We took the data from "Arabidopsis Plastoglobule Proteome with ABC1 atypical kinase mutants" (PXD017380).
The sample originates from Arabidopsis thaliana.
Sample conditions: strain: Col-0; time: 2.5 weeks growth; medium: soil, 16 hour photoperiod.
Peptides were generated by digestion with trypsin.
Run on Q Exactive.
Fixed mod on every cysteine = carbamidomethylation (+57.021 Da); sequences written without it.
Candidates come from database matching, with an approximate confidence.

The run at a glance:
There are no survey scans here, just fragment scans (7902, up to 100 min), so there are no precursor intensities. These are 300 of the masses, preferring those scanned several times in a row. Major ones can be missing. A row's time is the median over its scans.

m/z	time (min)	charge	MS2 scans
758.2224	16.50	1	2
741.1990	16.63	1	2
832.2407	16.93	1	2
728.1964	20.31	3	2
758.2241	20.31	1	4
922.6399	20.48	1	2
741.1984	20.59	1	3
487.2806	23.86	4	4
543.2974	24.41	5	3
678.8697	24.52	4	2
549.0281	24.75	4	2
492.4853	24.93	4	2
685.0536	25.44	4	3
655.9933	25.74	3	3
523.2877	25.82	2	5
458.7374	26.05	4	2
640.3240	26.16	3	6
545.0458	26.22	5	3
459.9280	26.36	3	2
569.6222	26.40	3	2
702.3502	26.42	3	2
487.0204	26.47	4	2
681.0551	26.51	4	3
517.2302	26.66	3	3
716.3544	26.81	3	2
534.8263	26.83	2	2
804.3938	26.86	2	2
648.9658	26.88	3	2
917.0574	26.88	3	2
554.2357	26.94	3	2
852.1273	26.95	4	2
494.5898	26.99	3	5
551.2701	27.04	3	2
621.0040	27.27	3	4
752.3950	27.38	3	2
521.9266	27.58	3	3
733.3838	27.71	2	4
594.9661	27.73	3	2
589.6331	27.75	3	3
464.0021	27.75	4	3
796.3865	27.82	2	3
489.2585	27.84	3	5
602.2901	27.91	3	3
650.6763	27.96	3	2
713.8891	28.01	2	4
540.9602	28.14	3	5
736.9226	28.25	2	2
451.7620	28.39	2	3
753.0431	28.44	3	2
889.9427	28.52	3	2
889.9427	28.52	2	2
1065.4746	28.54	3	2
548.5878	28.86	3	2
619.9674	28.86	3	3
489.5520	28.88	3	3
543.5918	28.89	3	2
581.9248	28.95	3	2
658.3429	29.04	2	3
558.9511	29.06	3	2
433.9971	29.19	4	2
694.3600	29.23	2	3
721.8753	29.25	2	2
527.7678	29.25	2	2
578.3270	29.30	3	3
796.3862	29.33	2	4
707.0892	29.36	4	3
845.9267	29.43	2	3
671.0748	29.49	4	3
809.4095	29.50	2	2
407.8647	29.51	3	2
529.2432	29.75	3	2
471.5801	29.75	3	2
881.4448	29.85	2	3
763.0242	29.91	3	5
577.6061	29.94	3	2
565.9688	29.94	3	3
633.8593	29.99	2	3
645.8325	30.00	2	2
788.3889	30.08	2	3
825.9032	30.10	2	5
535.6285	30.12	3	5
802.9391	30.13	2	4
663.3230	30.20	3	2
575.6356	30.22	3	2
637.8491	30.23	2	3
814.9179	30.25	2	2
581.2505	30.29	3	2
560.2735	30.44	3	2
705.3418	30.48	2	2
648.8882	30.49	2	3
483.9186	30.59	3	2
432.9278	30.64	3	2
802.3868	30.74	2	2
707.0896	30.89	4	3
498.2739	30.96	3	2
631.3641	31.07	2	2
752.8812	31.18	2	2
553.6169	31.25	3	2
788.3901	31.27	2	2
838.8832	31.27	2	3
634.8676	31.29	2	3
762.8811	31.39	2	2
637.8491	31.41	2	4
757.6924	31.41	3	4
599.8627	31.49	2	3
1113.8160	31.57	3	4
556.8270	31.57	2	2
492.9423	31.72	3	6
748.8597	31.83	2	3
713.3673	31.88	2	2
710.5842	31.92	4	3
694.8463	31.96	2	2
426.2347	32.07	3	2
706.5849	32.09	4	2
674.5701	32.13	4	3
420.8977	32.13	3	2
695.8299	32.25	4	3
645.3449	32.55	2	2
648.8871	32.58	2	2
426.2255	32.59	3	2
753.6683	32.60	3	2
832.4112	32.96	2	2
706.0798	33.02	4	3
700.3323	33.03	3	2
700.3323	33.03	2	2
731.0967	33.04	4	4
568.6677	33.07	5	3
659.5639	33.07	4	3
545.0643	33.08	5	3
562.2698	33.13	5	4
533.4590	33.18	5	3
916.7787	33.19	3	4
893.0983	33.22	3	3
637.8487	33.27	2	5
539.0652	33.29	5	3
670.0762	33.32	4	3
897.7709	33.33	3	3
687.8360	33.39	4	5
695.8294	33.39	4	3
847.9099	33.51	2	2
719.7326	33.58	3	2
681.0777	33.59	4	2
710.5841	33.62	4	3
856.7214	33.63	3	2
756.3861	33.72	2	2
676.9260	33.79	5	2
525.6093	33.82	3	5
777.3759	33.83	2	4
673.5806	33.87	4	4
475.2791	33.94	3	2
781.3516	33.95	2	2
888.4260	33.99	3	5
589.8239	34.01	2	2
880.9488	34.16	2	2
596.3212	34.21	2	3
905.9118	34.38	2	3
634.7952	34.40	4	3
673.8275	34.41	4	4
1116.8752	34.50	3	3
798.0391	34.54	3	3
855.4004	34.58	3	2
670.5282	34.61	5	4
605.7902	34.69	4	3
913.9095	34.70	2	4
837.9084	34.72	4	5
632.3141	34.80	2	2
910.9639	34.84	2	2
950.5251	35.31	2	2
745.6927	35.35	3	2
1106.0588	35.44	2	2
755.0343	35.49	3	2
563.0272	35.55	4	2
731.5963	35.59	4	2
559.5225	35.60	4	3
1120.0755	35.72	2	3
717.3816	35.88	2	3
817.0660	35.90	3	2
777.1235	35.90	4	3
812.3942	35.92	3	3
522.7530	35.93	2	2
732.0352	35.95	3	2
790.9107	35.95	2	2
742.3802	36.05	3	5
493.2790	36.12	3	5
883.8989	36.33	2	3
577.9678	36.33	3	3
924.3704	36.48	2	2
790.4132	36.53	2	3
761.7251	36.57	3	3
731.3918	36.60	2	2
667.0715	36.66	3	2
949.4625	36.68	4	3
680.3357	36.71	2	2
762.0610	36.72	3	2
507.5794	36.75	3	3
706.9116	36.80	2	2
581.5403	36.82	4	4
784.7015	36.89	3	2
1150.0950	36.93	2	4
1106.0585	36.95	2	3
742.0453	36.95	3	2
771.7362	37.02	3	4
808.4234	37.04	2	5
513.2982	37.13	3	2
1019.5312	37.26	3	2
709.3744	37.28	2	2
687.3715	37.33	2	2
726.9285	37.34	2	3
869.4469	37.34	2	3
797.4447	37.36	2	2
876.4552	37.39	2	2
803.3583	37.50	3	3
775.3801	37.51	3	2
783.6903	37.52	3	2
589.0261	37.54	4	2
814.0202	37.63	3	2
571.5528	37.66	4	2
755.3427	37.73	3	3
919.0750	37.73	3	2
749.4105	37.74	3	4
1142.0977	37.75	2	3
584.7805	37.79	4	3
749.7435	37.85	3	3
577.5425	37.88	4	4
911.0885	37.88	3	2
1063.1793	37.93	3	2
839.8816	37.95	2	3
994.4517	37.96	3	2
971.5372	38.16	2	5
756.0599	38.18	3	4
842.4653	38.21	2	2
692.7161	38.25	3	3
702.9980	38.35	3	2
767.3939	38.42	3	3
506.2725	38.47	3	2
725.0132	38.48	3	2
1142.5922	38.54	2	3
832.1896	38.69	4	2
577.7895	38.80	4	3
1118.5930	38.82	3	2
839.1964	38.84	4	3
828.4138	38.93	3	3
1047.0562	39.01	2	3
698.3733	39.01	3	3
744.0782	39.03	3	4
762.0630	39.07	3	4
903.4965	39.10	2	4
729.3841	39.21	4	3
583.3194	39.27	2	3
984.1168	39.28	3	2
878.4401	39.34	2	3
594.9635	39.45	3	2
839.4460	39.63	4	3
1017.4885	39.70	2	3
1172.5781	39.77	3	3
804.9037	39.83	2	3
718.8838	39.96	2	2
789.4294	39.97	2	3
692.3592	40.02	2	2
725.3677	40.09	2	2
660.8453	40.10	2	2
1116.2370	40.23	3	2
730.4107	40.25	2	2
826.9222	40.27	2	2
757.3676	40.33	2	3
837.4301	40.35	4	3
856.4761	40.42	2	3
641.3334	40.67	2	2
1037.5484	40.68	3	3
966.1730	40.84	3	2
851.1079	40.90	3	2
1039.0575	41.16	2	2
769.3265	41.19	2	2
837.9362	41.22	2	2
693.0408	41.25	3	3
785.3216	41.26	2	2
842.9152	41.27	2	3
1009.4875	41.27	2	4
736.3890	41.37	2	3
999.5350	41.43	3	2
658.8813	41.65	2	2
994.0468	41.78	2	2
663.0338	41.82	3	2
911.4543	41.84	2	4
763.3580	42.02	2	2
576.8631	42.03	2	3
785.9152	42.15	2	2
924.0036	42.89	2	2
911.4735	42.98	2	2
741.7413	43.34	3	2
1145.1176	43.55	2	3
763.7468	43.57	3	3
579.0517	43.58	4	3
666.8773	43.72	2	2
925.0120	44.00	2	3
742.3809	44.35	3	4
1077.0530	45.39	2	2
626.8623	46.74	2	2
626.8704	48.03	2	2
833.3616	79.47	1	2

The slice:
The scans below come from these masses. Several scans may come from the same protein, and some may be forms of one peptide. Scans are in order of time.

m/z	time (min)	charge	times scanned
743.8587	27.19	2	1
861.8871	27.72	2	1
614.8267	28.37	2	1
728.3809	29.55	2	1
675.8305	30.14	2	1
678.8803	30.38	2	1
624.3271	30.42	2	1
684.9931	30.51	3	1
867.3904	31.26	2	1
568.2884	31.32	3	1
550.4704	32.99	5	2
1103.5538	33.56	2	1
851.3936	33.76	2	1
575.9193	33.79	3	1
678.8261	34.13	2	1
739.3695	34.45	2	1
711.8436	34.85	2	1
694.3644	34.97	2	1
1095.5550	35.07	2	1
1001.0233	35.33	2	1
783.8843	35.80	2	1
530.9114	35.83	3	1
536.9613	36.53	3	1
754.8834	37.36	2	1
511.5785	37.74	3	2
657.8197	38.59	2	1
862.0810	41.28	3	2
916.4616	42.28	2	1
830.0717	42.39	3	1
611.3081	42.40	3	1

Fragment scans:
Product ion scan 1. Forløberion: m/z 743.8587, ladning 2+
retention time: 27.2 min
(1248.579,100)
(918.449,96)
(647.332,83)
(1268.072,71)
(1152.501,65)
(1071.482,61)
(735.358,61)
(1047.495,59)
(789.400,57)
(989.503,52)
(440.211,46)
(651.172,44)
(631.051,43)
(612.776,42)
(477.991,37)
Matches:
1. [-17.0265]-QKAEEEAAGSADGLK	strong
From: Calnexin homolog 1 (CNX1, P29402)
Peak annotations: b_4 = 440.211; y_7 = 647.332; y_9 = 789.400; y_10 = 918.449; y_11 = 1047.495

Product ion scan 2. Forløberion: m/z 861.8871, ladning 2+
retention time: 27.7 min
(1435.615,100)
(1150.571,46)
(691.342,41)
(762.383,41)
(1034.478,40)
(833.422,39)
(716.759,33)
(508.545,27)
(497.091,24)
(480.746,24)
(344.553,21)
Matches:
1. TSVGGGDDSNAANADMIK	strong
From: SAP domain-containing protein (AXX17_At4g45060, A0A178V0X9)
Peak annotations: y_6 = 691.342; y_7 = 762.383; y_8 = 833.422; y_10 = 1034.478; y_15 = 1435.615

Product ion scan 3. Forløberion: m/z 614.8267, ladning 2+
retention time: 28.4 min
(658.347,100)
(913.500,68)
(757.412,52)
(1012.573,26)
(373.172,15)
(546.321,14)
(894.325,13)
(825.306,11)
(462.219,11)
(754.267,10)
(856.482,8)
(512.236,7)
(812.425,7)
Matches:
1. SEVGVVPVDEAK	very strong
From: Ferredoxin-dependent glutamate synthase 1, chloroplastic/mitochondrial (GLU1, Q9ZNZ7)
Peak annotations: b_4 = 373.172; y_4 = 462.219; int PVDEA = 512.236; y_6 = 658.347; y_7 = 757.412; y_8 = 856.482; y_9 = 913.500; y_10 = 1012.573

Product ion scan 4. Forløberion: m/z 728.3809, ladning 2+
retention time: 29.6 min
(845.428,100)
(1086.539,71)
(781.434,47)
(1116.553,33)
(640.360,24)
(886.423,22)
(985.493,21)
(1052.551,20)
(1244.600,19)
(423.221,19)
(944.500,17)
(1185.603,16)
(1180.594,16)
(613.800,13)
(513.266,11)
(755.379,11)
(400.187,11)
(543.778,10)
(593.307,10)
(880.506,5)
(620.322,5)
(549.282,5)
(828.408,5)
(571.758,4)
Matches:
1. GNVVTVMDHGASLR	strong
From: Anthranilate synthase alpha subunit 2, chloroplastic (ASA2, P32069)
Peak annotations: y_10(2+) = 543.778; y_11(2+) = 593.307; y_6 = 640.360; y_7 = 755.379; y_8 = 886.423; y_9 = 985.493; y_10 = 1086.539; y_11 = 1185.603

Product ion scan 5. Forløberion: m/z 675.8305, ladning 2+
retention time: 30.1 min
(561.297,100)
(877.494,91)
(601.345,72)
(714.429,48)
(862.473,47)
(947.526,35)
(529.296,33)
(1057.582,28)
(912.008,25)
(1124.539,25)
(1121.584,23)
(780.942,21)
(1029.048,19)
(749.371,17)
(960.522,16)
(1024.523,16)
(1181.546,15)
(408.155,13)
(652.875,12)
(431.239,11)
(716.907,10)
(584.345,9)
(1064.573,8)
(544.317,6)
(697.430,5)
Matches:
1. NDPM[+15.9949]YLGLQQR	very strong
From: NAD-dependent malic enzyme 1, mitochondrial (NAD-ME1, Q9SIU0)
Peak annotations: y_3 = 431.239; y_9-CH4SO(2+) = 529.296; y_9(2+) = 561.297; y_5 = 601.345; y_6 = 714.429; y_7 = 877.494; y_8 = 1024.523; y_9-CH4SO = 1057.582; y_9 = 1121.584

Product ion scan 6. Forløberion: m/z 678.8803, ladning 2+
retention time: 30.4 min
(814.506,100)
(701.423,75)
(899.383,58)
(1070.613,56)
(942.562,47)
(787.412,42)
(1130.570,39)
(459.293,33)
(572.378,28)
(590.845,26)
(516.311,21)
Matches:
1. GTQQQIELNVVK	very strong
From: Asparagine--tRNA ligase, cytoplasmic 1 (SYNC1, Q9SW96)
Peak annotations: y_4 = 459.293; y_5 = 572.378; y_10-H2O(2+) = 590.845; y_6 = 701.423; y_7 = 814.506; y_8 = 942.562; y_9 = 1070.613

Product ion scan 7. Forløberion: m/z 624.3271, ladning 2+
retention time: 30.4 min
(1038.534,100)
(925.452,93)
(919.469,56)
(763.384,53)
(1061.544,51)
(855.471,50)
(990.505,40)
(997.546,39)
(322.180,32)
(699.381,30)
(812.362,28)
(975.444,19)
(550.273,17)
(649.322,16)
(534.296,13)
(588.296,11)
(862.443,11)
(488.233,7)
Matches:
1. SVAAGVNVM[+15.9949]DLR	very strong
From: Chaperonin CPN60-like 2, mitochondrial (At3g13860, Q93ZM7)
Peak annotations: y_4 = 550.273; y_5 = 649.322; y_6-CH4SO = 699.381; y_6 = 763.384; y_8-CH4SO = 855.471; y_7 = 862.443; y_8 = 919.469; y_9 = 990.505; y_10-CH4SO = 997.546; y_10 = 1061.544

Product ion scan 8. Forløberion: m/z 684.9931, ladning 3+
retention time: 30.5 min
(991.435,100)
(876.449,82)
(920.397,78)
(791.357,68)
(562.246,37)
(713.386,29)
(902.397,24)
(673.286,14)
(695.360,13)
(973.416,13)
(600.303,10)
Matches:
1. ADKPSTLYWAETQDGGDAK	strong
From: Probable glutamyl endopeptidase, chloroplastic (AXX17_At2g45150, A0A178VYA2)
Peak annotations: y_6 = 562.246; b_6 = 600.303; y_7-NH3 = 673.286; b_7 = 713.386; y_8 = 791.357; b_8 = 876.449; y_9-H2O = 902.397; y_9 = 920.397; y_10-H2O = 973.416; y_10 = 991.435

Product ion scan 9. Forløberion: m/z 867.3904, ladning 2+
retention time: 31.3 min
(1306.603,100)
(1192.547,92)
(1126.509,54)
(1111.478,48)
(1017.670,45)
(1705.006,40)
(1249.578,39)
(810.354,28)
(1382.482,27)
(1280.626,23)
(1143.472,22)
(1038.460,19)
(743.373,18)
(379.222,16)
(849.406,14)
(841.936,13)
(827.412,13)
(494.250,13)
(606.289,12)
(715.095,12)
Matches:
1. GGQGGAGGPGGLGGPM[+31.9898]DFGR	very weak
From: ATP-dependent zinc metalloprotease FTSH 5, chloroplastic (FTSH5, Q9FH02), if the peptide is right
Peak annotations: y_18(2+) = 810.354; y_10 = 1038.460; y_12 = 1192.547; y_13 = 1249.578; y_14 = 1306.603

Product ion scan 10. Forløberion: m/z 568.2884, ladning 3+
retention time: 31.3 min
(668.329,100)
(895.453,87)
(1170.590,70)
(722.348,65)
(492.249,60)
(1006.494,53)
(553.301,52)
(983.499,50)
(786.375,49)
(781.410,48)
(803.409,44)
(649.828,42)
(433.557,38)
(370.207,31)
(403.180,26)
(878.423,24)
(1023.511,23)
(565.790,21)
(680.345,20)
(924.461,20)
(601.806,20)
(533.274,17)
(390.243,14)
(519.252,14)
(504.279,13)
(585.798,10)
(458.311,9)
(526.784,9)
Matches:
1. LQQYFQNLDYDKK	very strong
From: Iron-sulfur cluster assembly SufBD family protein ABCI8, chloroplastic (ABCI8, Q9ZS97)
Peak annotations: b_3 = 370.207; b_4 = 533.274; y_4 = 553.301; y_9(2+) = 585.798; y_5 = 668.329; b_5 = 680.345; y_11-H2O(2+) = 722.348; y_6 = 781.410; y_12-H2O(2+) = 786.375; y_7-NH3 = 878.423; y_7 = 895.453; y_8-NH3 = 1006.494; y_8 = 1023.511; y_9 = 1170.590

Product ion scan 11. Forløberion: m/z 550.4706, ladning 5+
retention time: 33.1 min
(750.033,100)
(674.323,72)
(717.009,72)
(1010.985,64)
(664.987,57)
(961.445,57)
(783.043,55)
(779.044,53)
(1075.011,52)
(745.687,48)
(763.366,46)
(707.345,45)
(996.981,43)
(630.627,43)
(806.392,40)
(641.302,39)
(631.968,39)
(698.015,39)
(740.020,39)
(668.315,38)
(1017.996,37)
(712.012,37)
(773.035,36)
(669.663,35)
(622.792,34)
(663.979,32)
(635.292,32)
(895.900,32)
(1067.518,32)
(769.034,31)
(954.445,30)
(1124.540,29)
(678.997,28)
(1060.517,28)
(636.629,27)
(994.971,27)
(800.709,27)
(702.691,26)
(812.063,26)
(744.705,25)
Matches: none found

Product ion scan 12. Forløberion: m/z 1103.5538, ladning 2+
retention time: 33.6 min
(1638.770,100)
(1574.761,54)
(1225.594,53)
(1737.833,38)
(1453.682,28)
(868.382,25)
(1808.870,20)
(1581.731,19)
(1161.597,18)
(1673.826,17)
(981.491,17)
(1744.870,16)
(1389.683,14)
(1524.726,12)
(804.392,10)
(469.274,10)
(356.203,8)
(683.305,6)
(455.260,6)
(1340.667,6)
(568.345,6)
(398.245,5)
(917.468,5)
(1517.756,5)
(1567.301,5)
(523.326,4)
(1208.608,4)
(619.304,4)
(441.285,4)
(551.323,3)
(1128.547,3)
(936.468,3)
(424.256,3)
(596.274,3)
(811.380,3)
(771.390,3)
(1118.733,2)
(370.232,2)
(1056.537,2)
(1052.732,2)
Matches:
1. IGQVAVGGAGGNPFLGQSM[+15.9949]SSQK	very strong
From: ATP-dependent zinc metalloprotease FTSH 5, chloroplastic (FTSH5, Q9FH02)
Peak annotations: b_4 = 398.245; a_5 = 441.285; b_5 = 469.274; b_6-NH3 = 551.323; b_6 = 568.345; y_5 = 596.274; y_6-CH4SO = 619.304; y_6 = 683.305; y_8-CH4SO = 804.392; y_17-NH3(2+) = 811.380; y_8 = 868.382; y_9-CH4SO = 917.468; y_9 = 981.491; y_10 = 1128.547; y_11-CH4SO = 1161.597; b_14-NH3 = 1208.608; y_11 = 1225.594; y_14-CH4SO = 1389.683; y_14 = 1453.682; y_15 = 1524.726; y_17-CH4SO = 1574.761; y_16 = 1581.731; y_17 = 1638.770; y_18-CH4SO = 1673.826; y_18 = 1737.833; y_19-CH4SO = 1744.870; y_19 = 1808.870

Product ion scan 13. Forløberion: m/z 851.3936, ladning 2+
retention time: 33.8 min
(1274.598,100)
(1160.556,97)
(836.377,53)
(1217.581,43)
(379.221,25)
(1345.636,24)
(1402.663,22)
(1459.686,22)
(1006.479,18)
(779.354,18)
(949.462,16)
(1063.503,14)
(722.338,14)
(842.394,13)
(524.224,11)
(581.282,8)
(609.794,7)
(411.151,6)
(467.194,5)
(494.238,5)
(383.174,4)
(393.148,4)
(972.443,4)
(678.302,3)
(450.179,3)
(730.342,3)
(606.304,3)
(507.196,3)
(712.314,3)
Matches:
1. GGQGGAGGPGGLGGPMDFGR	very strong
From: ATP-dependent zinc metalloprotease FTSH 5, chloroplastic (FTSH5, Q9FH02)
Peak annotations: b_7-H2O = 467.194; y_4 = 494.238; b_8-H2O = 524.224; b_10-H2O = 678.302; y_6 = 722.338; y_17(2+) = 730.342; y_7 = 779.354; y_8 = 836.377; precursor-H2O(2+) = 842.394; y_9 = 949.462; y_10 = 1006.479; y_11 = 1063.503; y_12 = 1160.556; y_13 = 1217.581; y_14 = 1274.598; y_15 = 1345.636; y_16 = 1402.663; y_17 = 1459.686

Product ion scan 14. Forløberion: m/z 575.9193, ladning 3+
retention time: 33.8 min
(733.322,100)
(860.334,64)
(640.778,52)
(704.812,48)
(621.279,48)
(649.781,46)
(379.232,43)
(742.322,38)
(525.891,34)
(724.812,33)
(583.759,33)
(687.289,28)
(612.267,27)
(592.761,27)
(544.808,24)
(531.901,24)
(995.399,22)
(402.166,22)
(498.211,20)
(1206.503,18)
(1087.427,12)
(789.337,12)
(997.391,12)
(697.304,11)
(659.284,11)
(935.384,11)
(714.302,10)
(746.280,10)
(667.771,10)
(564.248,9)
Matches:
1. GGQGGAGGPGGLGGPMDFGR with an aluminium ion in place of three protons (+23.958 Da) (unlocalised)	weak
From: ATP-dependent zinc metalloprotease FTSH 5, chloroplastic (FTSH5, Q9FH02), if the peptide is right
Peak annotations: y_12-H2O(2+) = 583.759; y_12(2+) = 592.761; y_13-H2O(2+) = 612.267; y_14-H2O(2+) = 640.778; y_14(2+) = 649.781; y_16-H2O(2+) = 704.812; y_17-H2O(2+) = 733.322; y_17(2+) = 742.322; y_8 = 860.334

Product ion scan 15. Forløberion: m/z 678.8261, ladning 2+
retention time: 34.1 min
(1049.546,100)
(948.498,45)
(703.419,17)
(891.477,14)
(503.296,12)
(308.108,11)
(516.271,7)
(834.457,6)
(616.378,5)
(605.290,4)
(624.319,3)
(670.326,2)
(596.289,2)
Matches:
1. FCTGGMSLGAISR	very strong
From: Ferredoxin-dependent glutamate synthase 1, chloroplastic/mitochondrial (GLU1, Q9ZNZ7) (or a close relative)
Peak annotations: b_2 = 308.108; y_5 = 503.296; y_11-H2O(2+) = 516.271; y_12-H2O(2+) = 596.289; y_12(2+) = 605.290; y_6 = 616.378; y_7 = 703.419; y_8 = 834.457; y_9 = 891.477; y_10 = 948.498; y_11 = 1049.546

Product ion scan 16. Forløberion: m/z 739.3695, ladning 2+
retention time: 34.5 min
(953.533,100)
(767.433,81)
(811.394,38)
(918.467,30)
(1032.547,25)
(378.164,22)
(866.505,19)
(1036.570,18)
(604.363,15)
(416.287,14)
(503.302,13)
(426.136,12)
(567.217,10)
Matches:
1. VDYM[+15.9949]SVYTSGLVK	very strong
From: phosphoglucomutase (alpha-D-glucose-1,6-bisphosphate-dependent) (At5g17530, A0A1P8BGI7)
Peak annotations: b_3 = 378.164; y_4 = 416.287; int DYM[+15.9949] = 426.136; y_6 = 604.363; y_7 = 767.433; y_8 = 866.505; y_9 = 953.533; y_10-CH4SO = 1036.570

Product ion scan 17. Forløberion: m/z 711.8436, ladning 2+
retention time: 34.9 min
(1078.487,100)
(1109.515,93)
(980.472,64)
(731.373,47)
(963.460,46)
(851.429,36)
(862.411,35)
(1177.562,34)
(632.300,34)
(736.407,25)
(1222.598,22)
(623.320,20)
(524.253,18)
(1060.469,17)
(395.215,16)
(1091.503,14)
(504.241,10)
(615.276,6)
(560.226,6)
Matches:
1. EAIEEDLVEGYR	very strong
From: NAD-dependent malic enzyme 1, mitochondrial (NAD-ME1, Q9SIU0)
Peak annotations: y_4 = 524.253; y_5 = 623.320; y_6 = 736.407; y_7 = 851.429; y_8 = 980.472; y_9-H2O = 1091.503; y_9 = 1109.515; y_10 = 1222.598
Likely also present: DEVDTMVQEAER [z=2] - y_4 = 504.241; y_5 = 632.300; y_6 = 731.373; y_7 = 862.411; y_8 = 963.460; y_9 = 1078.487; y_10 = 1177.562

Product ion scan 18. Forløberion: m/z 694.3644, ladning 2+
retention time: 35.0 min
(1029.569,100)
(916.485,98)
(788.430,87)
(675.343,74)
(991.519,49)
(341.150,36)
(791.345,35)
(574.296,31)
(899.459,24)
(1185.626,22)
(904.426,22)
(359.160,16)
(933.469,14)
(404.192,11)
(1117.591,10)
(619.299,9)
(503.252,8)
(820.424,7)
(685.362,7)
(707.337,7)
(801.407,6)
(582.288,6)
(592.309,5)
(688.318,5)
Matches:
1. DGSVLQLTAVDNR	very strong
From: ATP-dependent zinc metalloprotease FTSH 5, chloroplastic (FTSH5, Q9FH02)
Peak annotations: b_4-H2O = 341.150; b_4 = 359.160; y_3 = 404.192; y_4 = 503.252; y_5 = 574.296; b_6-H2O = 582.288; y_6 = 675.343; precursor-H2O(2+) = 685.362; y_7 = 788.430; y_8-NH3 = 899.459; y_8 = 916.485; y_9 = 1029.569

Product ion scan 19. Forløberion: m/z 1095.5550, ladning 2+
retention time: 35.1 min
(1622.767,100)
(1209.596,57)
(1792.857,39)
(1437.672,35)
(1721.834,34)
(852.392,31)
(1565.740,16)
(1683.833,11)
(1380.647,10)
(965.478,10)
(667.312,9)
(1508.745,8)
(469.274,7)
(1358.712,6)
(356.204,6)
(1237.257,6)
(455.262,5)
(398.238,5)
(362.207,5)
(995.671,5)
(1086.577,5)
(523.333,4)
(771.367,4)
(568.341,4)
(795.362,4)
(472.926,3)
Against scan 12, the neutral mass is about 16.00 Da lighter. Recurring here: scan 12's b_4, b_5 and b_6. Shifted by that mass: that scan's y_6 to 667.312, y_8 to 852.392, y_9 to 965.478, y_11 to 1209.596, y_14 to 1437.672.
Matches:
1. IGQVAVGGAGGNPFLGQSMSSQK	very strong
From: ATP-dependent zinc metalloprotease FTSH 5, chloroplastic (FTSH5, Q9FH02)
Peak annotations: y_3 = 362.207; b_4 = 398.238; b_5 = 469.274; b_6 = 568.341; y_6 = 667.312; y_7 = 795.362; y_8 = 852.392; y_9 = 965.478; y_11 = 1209.596; y_13 = 1380.647; y_14 = 1437.672; y_15 = 1508.745; y_16 = 1565.740; y_17 = 1622.767; y_18 = 1721.834; y_19 = 1792.857

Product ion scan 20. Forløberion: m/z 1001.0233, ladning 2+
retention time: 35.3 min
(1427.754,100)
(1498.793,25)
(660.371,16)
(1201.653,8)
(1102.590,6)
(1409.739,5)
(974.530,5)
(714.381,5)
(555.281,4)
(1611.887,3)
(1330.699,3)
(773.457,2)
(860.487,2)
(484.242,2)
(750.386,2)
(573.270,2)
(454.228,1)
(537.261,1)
Matches: none found

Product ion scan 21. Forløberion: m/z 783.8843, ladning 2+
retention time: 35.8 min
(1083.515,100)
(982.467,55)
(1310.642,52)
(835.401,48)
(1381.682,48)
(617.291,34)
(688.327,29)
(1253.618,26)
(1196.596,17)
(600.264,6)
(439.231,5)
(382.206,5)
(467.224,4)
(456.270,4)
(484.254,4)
Matches:
1. GQAGGLTFFAPSEER	very strong
From: ATP-dependent zinc metalloprotease FTSH 5, chloroplastic (FTSH5, Q9FH02) (or a close relative)
Peak annotations: b_6-NH3 = 467.224; b_6 = 484.254; y_5-NH3 = 600.264; y_5 = 617.291; y_6 = 688.327; y_7 = 835.401; y_8 = 982.467; y_9 = 1083.515; y_10 = 1196.596; y_11 = 1253.618; y_12 = 1310.642; y_13 = 1381.682

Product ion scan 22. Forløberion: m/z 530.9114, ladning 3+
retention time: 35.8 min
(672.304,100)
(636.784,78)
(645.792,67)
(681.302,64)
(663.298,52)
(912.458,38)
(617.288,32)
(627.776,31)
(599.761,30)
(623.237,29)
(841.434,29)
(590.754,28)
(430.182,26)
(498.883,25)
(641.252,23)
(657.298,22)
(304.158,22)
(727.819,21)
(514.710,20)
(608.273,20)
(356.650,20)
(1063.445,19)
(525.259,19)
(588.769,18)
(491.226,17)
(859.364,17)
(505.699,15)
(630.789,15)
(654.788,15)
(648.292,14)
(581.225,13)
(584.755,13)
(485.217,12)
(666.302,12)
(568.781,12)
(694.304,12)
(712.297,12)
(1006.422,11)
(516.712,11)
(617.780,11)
Matches:
1. GQAGGLTFFAPSEER with an aluminium ion in place of three protons (+23.958 Da); the site is not settled	weak
From: ATP-dependent zinc metalloprotease FTSH 5, chloroplastic (FTSH5, Q9FH02) (or a close relative), if the peptide is right
Peak annotations: y_2 = 304.158; y_6(2+) = 356.650; y_7(2+) = 430.182; y_5-H2O = 623.237; y_11-NH3(2+) = 630.789; y_5 = 641.252; y_13-H2O(2+) = 694.304; y_6 = 712.297; y_7 = 859.364; y_8 = 1006.422

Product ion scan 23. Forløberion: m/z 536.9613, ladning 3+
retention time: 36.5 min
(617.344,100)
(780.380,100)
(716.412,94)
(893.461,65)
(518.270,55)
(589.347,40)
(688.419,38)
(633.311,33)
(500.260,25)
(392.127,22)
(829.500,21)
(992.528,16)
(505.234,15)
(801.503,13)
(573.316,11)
Matches:
1. RPYTVVLFDEIEK	strong
From: Chaperone protein ClpC1, chloroplastic (CLPC1, Q9FI56)
Peak annotations: b_4-H2O = 500.260; int LFDE = 505.234; b_4 = 518.270; a_5 = 589.347; b_5 = 617.344; y_5 = 633.311; a_6 = 688.419; b_6 = 716.412; y_6 = 780.380; a_7 = 801.503; b_7 = 829.500; y_7 = 893.461; y_8 = 992.528

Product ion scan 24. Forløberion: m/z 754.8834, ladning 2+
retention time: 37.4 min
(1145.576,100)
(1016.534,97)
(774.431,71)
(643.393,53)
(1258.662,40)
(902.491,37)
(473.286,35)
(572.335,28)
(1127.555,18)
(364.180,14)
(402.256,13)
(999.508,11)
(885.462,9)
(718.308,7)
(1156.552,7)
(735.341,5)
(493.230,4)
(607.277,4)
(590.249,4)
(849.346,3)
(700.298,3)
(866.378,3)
Matches:
1. SYLENQMAVALGGR	very strong
From: ATP-dependent zinc metalloprotease FTSH 5, chloroplastic (FTSH5, Q9FH02) (or a close relative)
Peak annotations: y_5 = 473.286; b_4 = 493.230; b_5-NH3 = 590.249; b_5 = 607.277; y_7 = 643.393; b_6-NH3 = 718.308; b_6 = 735.341; y_8 = 774.431; b_7-NH3 = 849.346; b_7 = 866.378; y_9-NH3 = 885.462; y_9 = 902.491; y_10-NH3 = 999.508; y_10 = 1016.534; y_11-H2O = 1127.555; y_11 = 1145.576; y_12 = 1258.662

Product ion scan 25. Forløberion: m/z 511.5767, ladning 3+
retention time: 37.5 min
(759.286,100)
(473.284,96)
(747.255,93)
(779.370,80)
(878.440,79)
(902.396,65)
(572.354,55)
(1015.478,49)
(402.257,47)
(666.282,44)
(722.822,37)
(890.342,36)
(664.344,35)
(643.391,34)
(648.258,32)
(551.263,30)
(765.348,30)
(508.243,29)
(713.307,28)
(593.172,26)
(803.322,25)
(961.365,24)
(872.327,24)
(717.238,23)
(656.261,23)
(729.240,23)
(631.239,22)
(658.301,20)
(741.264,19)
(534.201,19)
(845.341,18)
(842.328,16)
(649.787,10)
Matches:
1. SYLENQMAVALGGR with an aluminium ion in place of three protons (+23.958 Da) (unlocalised)	weak
From: ATP-dependent zinc metalloprotease FTSH 5, chloroplastic (FTSH5, Q9FH02) (or a close relative), if the peptide is right
Peak annotations: y_5 = 473.284; y_6 = 572.354; b_5 = 631.239; y_7 = 643.391; b_6-H2O = 741.264; b_6 = 759.286; b_7-H2O = 872.327; b_7 = 890.342; b_8 = 961.365

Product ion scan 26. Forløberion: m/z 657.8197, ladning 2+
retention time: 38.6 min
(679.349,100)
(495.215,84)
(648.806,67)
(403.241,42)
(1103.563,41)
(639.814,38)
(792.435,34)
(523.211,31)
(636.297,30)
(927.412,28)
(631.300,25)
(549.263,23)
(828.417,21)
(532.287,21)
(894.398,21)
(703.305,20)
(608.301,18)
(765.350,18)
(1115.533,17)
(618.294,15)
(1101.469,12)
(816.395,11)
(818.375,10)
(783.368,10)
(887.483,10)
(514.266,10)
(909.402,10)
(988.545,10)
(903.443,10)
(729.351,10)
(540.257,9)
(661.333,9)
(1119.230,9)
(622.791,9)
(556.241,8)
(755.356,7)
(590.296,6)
Matches:
1. AQLGEIFELDR with an aluminium ion in place of three protons (+23.958 Da); the site is not settled	weak
From: Photosystem II CP47 reaction center protein (psbB, P56777), if the peptide is right
Peak annotations: a_5 = 495.215; y_4-H2O = 514.266; b_5 = 523.211; y_9-H2O(2+) = 549.263; a_6 = 608.301; b_6-H2O = 618.294; b_6 = 636.297; precursor-H2O(2+) = 648.806; y_5-H2O = 661.333; y_5 = 679.349; b_7-H2O = 765.350; b_7 = 783.368; y_6 = 792.435; b_8-H2O = 894.398; y_7-H2O = 927.412; y_9 = 1115.533

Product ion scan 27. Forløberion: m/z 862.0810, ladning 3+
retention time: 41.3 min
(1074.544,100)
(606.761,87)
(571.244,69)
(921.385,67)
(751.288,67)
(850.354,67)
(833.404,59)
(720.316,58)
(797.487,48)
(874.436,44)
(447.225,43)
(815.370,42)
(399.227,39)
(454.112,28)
Matches:
1. SINPDEAVAYGAAVQGAILSGEGNEK with an aluminium ion in place of three protons (+23.958 Da) (unlocalised)	weak
From: Heat shock 70 kDa protein 1 (HSP70-1, P22953), if the peptide is right
Peak annotations: y_4 = 447.225; y_7 = 720.316; b_7 = 751.288; y_8 = 833.404; b_8 = 850.354; b_9 = 921.385; y_11 = 1074.544

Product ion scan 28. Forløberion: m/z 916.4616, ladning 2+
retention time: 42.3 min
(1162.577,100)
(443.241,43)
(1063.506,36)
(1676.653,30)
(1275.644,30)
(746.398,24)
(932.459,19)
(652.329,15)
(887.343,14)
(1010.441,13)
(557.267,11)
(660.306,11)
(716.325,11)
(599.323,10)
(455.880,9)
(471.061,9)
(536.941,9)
Matches:
1. EAIDQIVMADFGVPGNR	strong
From: Starch synthase 1, chloroplastic/amyloplastic (SS1, Q9FNF2)
Peak annotations: y_4 = 443.241; b_5 = 557.267; y_6 = 599.323; b_6-H2O = 652.329; y_7 = 746.398; y_9 = 932.459; y_10 = 1063.506; y_11 = 1162.577; y_12 = 1275.644

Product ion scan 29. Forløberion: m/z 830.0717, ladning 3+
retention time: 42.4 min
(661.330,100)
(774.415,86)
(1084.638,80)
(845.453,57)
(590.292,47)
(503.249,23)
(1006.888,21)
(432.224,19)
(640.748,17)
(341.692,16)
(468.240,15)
Matches:
1. DLGSLVAFEDGTSTSYALASAQER	strong
From: Putative elongation factor TypA-like SVR3, chloroplastic (SVR3, F4K410)
Peak annotations: y_3 = 432.224; y_5 = 590.292; y_6 = 661.330; y_7 = 774.415; y_8 = 845.453

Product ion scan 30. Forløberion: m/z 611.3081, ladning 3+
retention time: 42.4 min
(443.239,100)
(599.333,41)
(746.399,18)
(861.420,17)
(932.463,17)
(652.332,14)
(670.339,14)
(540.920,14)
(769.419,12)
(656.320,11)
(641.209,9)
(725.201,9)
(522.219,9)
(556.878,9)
Same neutral mass as scan 28, in a different charge state and at about the same time. The peaks in common include scan 28's y_4, y_6, y_7 and y_9.
Matches:
1. EAIDQIVMADFGVPGNR	strong
From: Starch synthase 1, chloroplastic/amyloplastic (SS1, Q9FNF2)
Peak annotations: y_4 = 443.239; y_6 = 599.333; b_6-H2O = 652.332; b_6 = 670.339; y_7 = 746.399; b_7 = 769.419; y_8 = 861.420; y_9 = 932.463

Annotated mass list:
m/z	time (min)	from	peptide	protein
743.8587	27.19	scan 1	[-17.0265]-QKAEEEAAGSADGLK	CNX1
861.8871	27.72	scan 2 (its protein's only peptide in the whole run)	TSVGGGDDSNAANADMIK	SAP domain-containing protein (A0A178V0X9) (rests on one peptide)
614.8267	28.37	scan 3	SEVGVVPVDEAK	GLU1
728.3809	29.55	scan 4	GNVVTVMDHGASLR	ASA2
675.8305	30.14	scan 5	NDPM[+15.9949]YLGLQQR	NAD-ME1
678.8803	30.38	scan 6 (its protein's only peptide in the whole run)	GTQQQIELNVVK	SYNC1 (rests on one peptide)
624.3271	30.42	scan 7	SVAAGVNVM[+15.9949]DLR	At3g13860
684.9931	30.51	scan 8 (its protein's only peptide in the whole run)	ADKPSTLYWAETQDGGDAK	Probable glutamyl endopeptidase, chloroplastic (A0A178VYA2) (rests on one peptide)
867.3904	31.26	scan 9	GGQGGAGGPGGLGGPM[+31.9898]DFGR (only a guess)	FTSH5, if the peptide is right
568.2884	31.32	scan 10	LQQYFQNLDYDKK	ABCI8
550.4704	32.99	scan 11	no label	-
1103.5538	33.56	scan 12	IGQVAVGGAGGNPFLGQSM[+15.9949]SSQK	FTSH5
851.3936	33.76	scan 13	GGQGGAGGPGGLGGPMDFGR	FTSH5
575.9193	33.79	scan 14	GGQGGAGGPGGLGGPMDFGR + an aluminium ion in place of three protons (+23.958 Da) (site open) (only a guess)	FTSH5, if the peptide is right
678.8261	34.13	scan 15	FCTGGMSLGAISR	GLU1 (or a close relative)
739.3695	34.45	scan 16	VDYM[+15.9949]SVYTSGLVK	phosphoglucomutase (alpha-D-glucose-1,6-bisphosphate-dependent) (A0A1P8BGI7)
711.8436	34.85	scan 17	EAIEEDLVEGYR	NAD-ME1
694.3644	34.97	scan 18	DGSVLQLTAVDNR	FTSH5
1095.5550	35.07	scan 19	IGQVAVGGAGGNPFLGQSMSSQK	FTSH5
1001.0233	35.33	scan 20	no label	-
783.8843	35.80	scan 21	GQAGGLTFFAPSEER	FTSH5 (or a close relative)
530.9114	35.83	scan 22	GQAGGLTFFAPSEER with an aluminium ion in place of three protons (+23.958 Da) (unlocalised) (only a guess)	FTSH5 (or a close relative), if the peptide is right
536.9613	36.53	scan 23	RPYTVVLFDEIEK	CLPC1
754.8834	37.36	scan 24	SYLENQMAVALGGR	FTSH5 (or a close relative)
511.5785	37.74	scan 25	SYLENQMAVALGGR, carrying an aluminium ion in place of three protons (+23.958 Da) at an undetermined site (only a guess)	FTSH5 (or a close relative), if the peptide is right
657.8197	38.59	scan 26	AQLGEIFELDR and an aluminium ion in place of three protons (+23.958 Da), position not fixed by the fragments (only a guess)	psbB, if the peptide is right
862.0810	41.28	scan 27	SINPDEAVAYGAAVQGAILSGEGNEK with an aluminium ion in place of three protons (+23.958 Da); the site is not settled (only a guess)	HSP70-1, if the peptide is right
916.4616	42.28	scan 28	EAIDQIVMADFGVPGNR	SS1
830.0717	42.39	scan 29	DLGSLVAFEDGTSTSYALASAQER	SVR3
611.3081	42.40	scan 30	EAIDQIVMADFGVPGNR	SS1

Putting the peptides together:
- Scans 3 and 15: 2 peptides of Ferredoxin-dependent glutamate synthase 1, chloroplastic/mitochondrial (GLU1, Q9ZNZ7). These scans cover residues 476-487 and 971-983 of its 1622 residues. 1 of the peptides could also come from a close relative.
- Scans 5 and 17: 2 peptides of NAD-dependent malic enzyme 1, mitochondrial (NAD-ME1, Q9SIU0). These scans cover residues 245-255 and 576-587 of its 623 residues.
- Scans 12, 13, 18, 19, 21 and 24: 5 peptides of ATP-dependent zinc metalloprotease FTSH 5, chloroplastic (FTSH5, Q9FH02). These scans cover residues 146-158, 215-234, 538-552, 561-574 and 614-636 of its 704 residues. 2 of the peptides could also come from a close relative. Scans 9, 14, 22 and 25 may belong here too.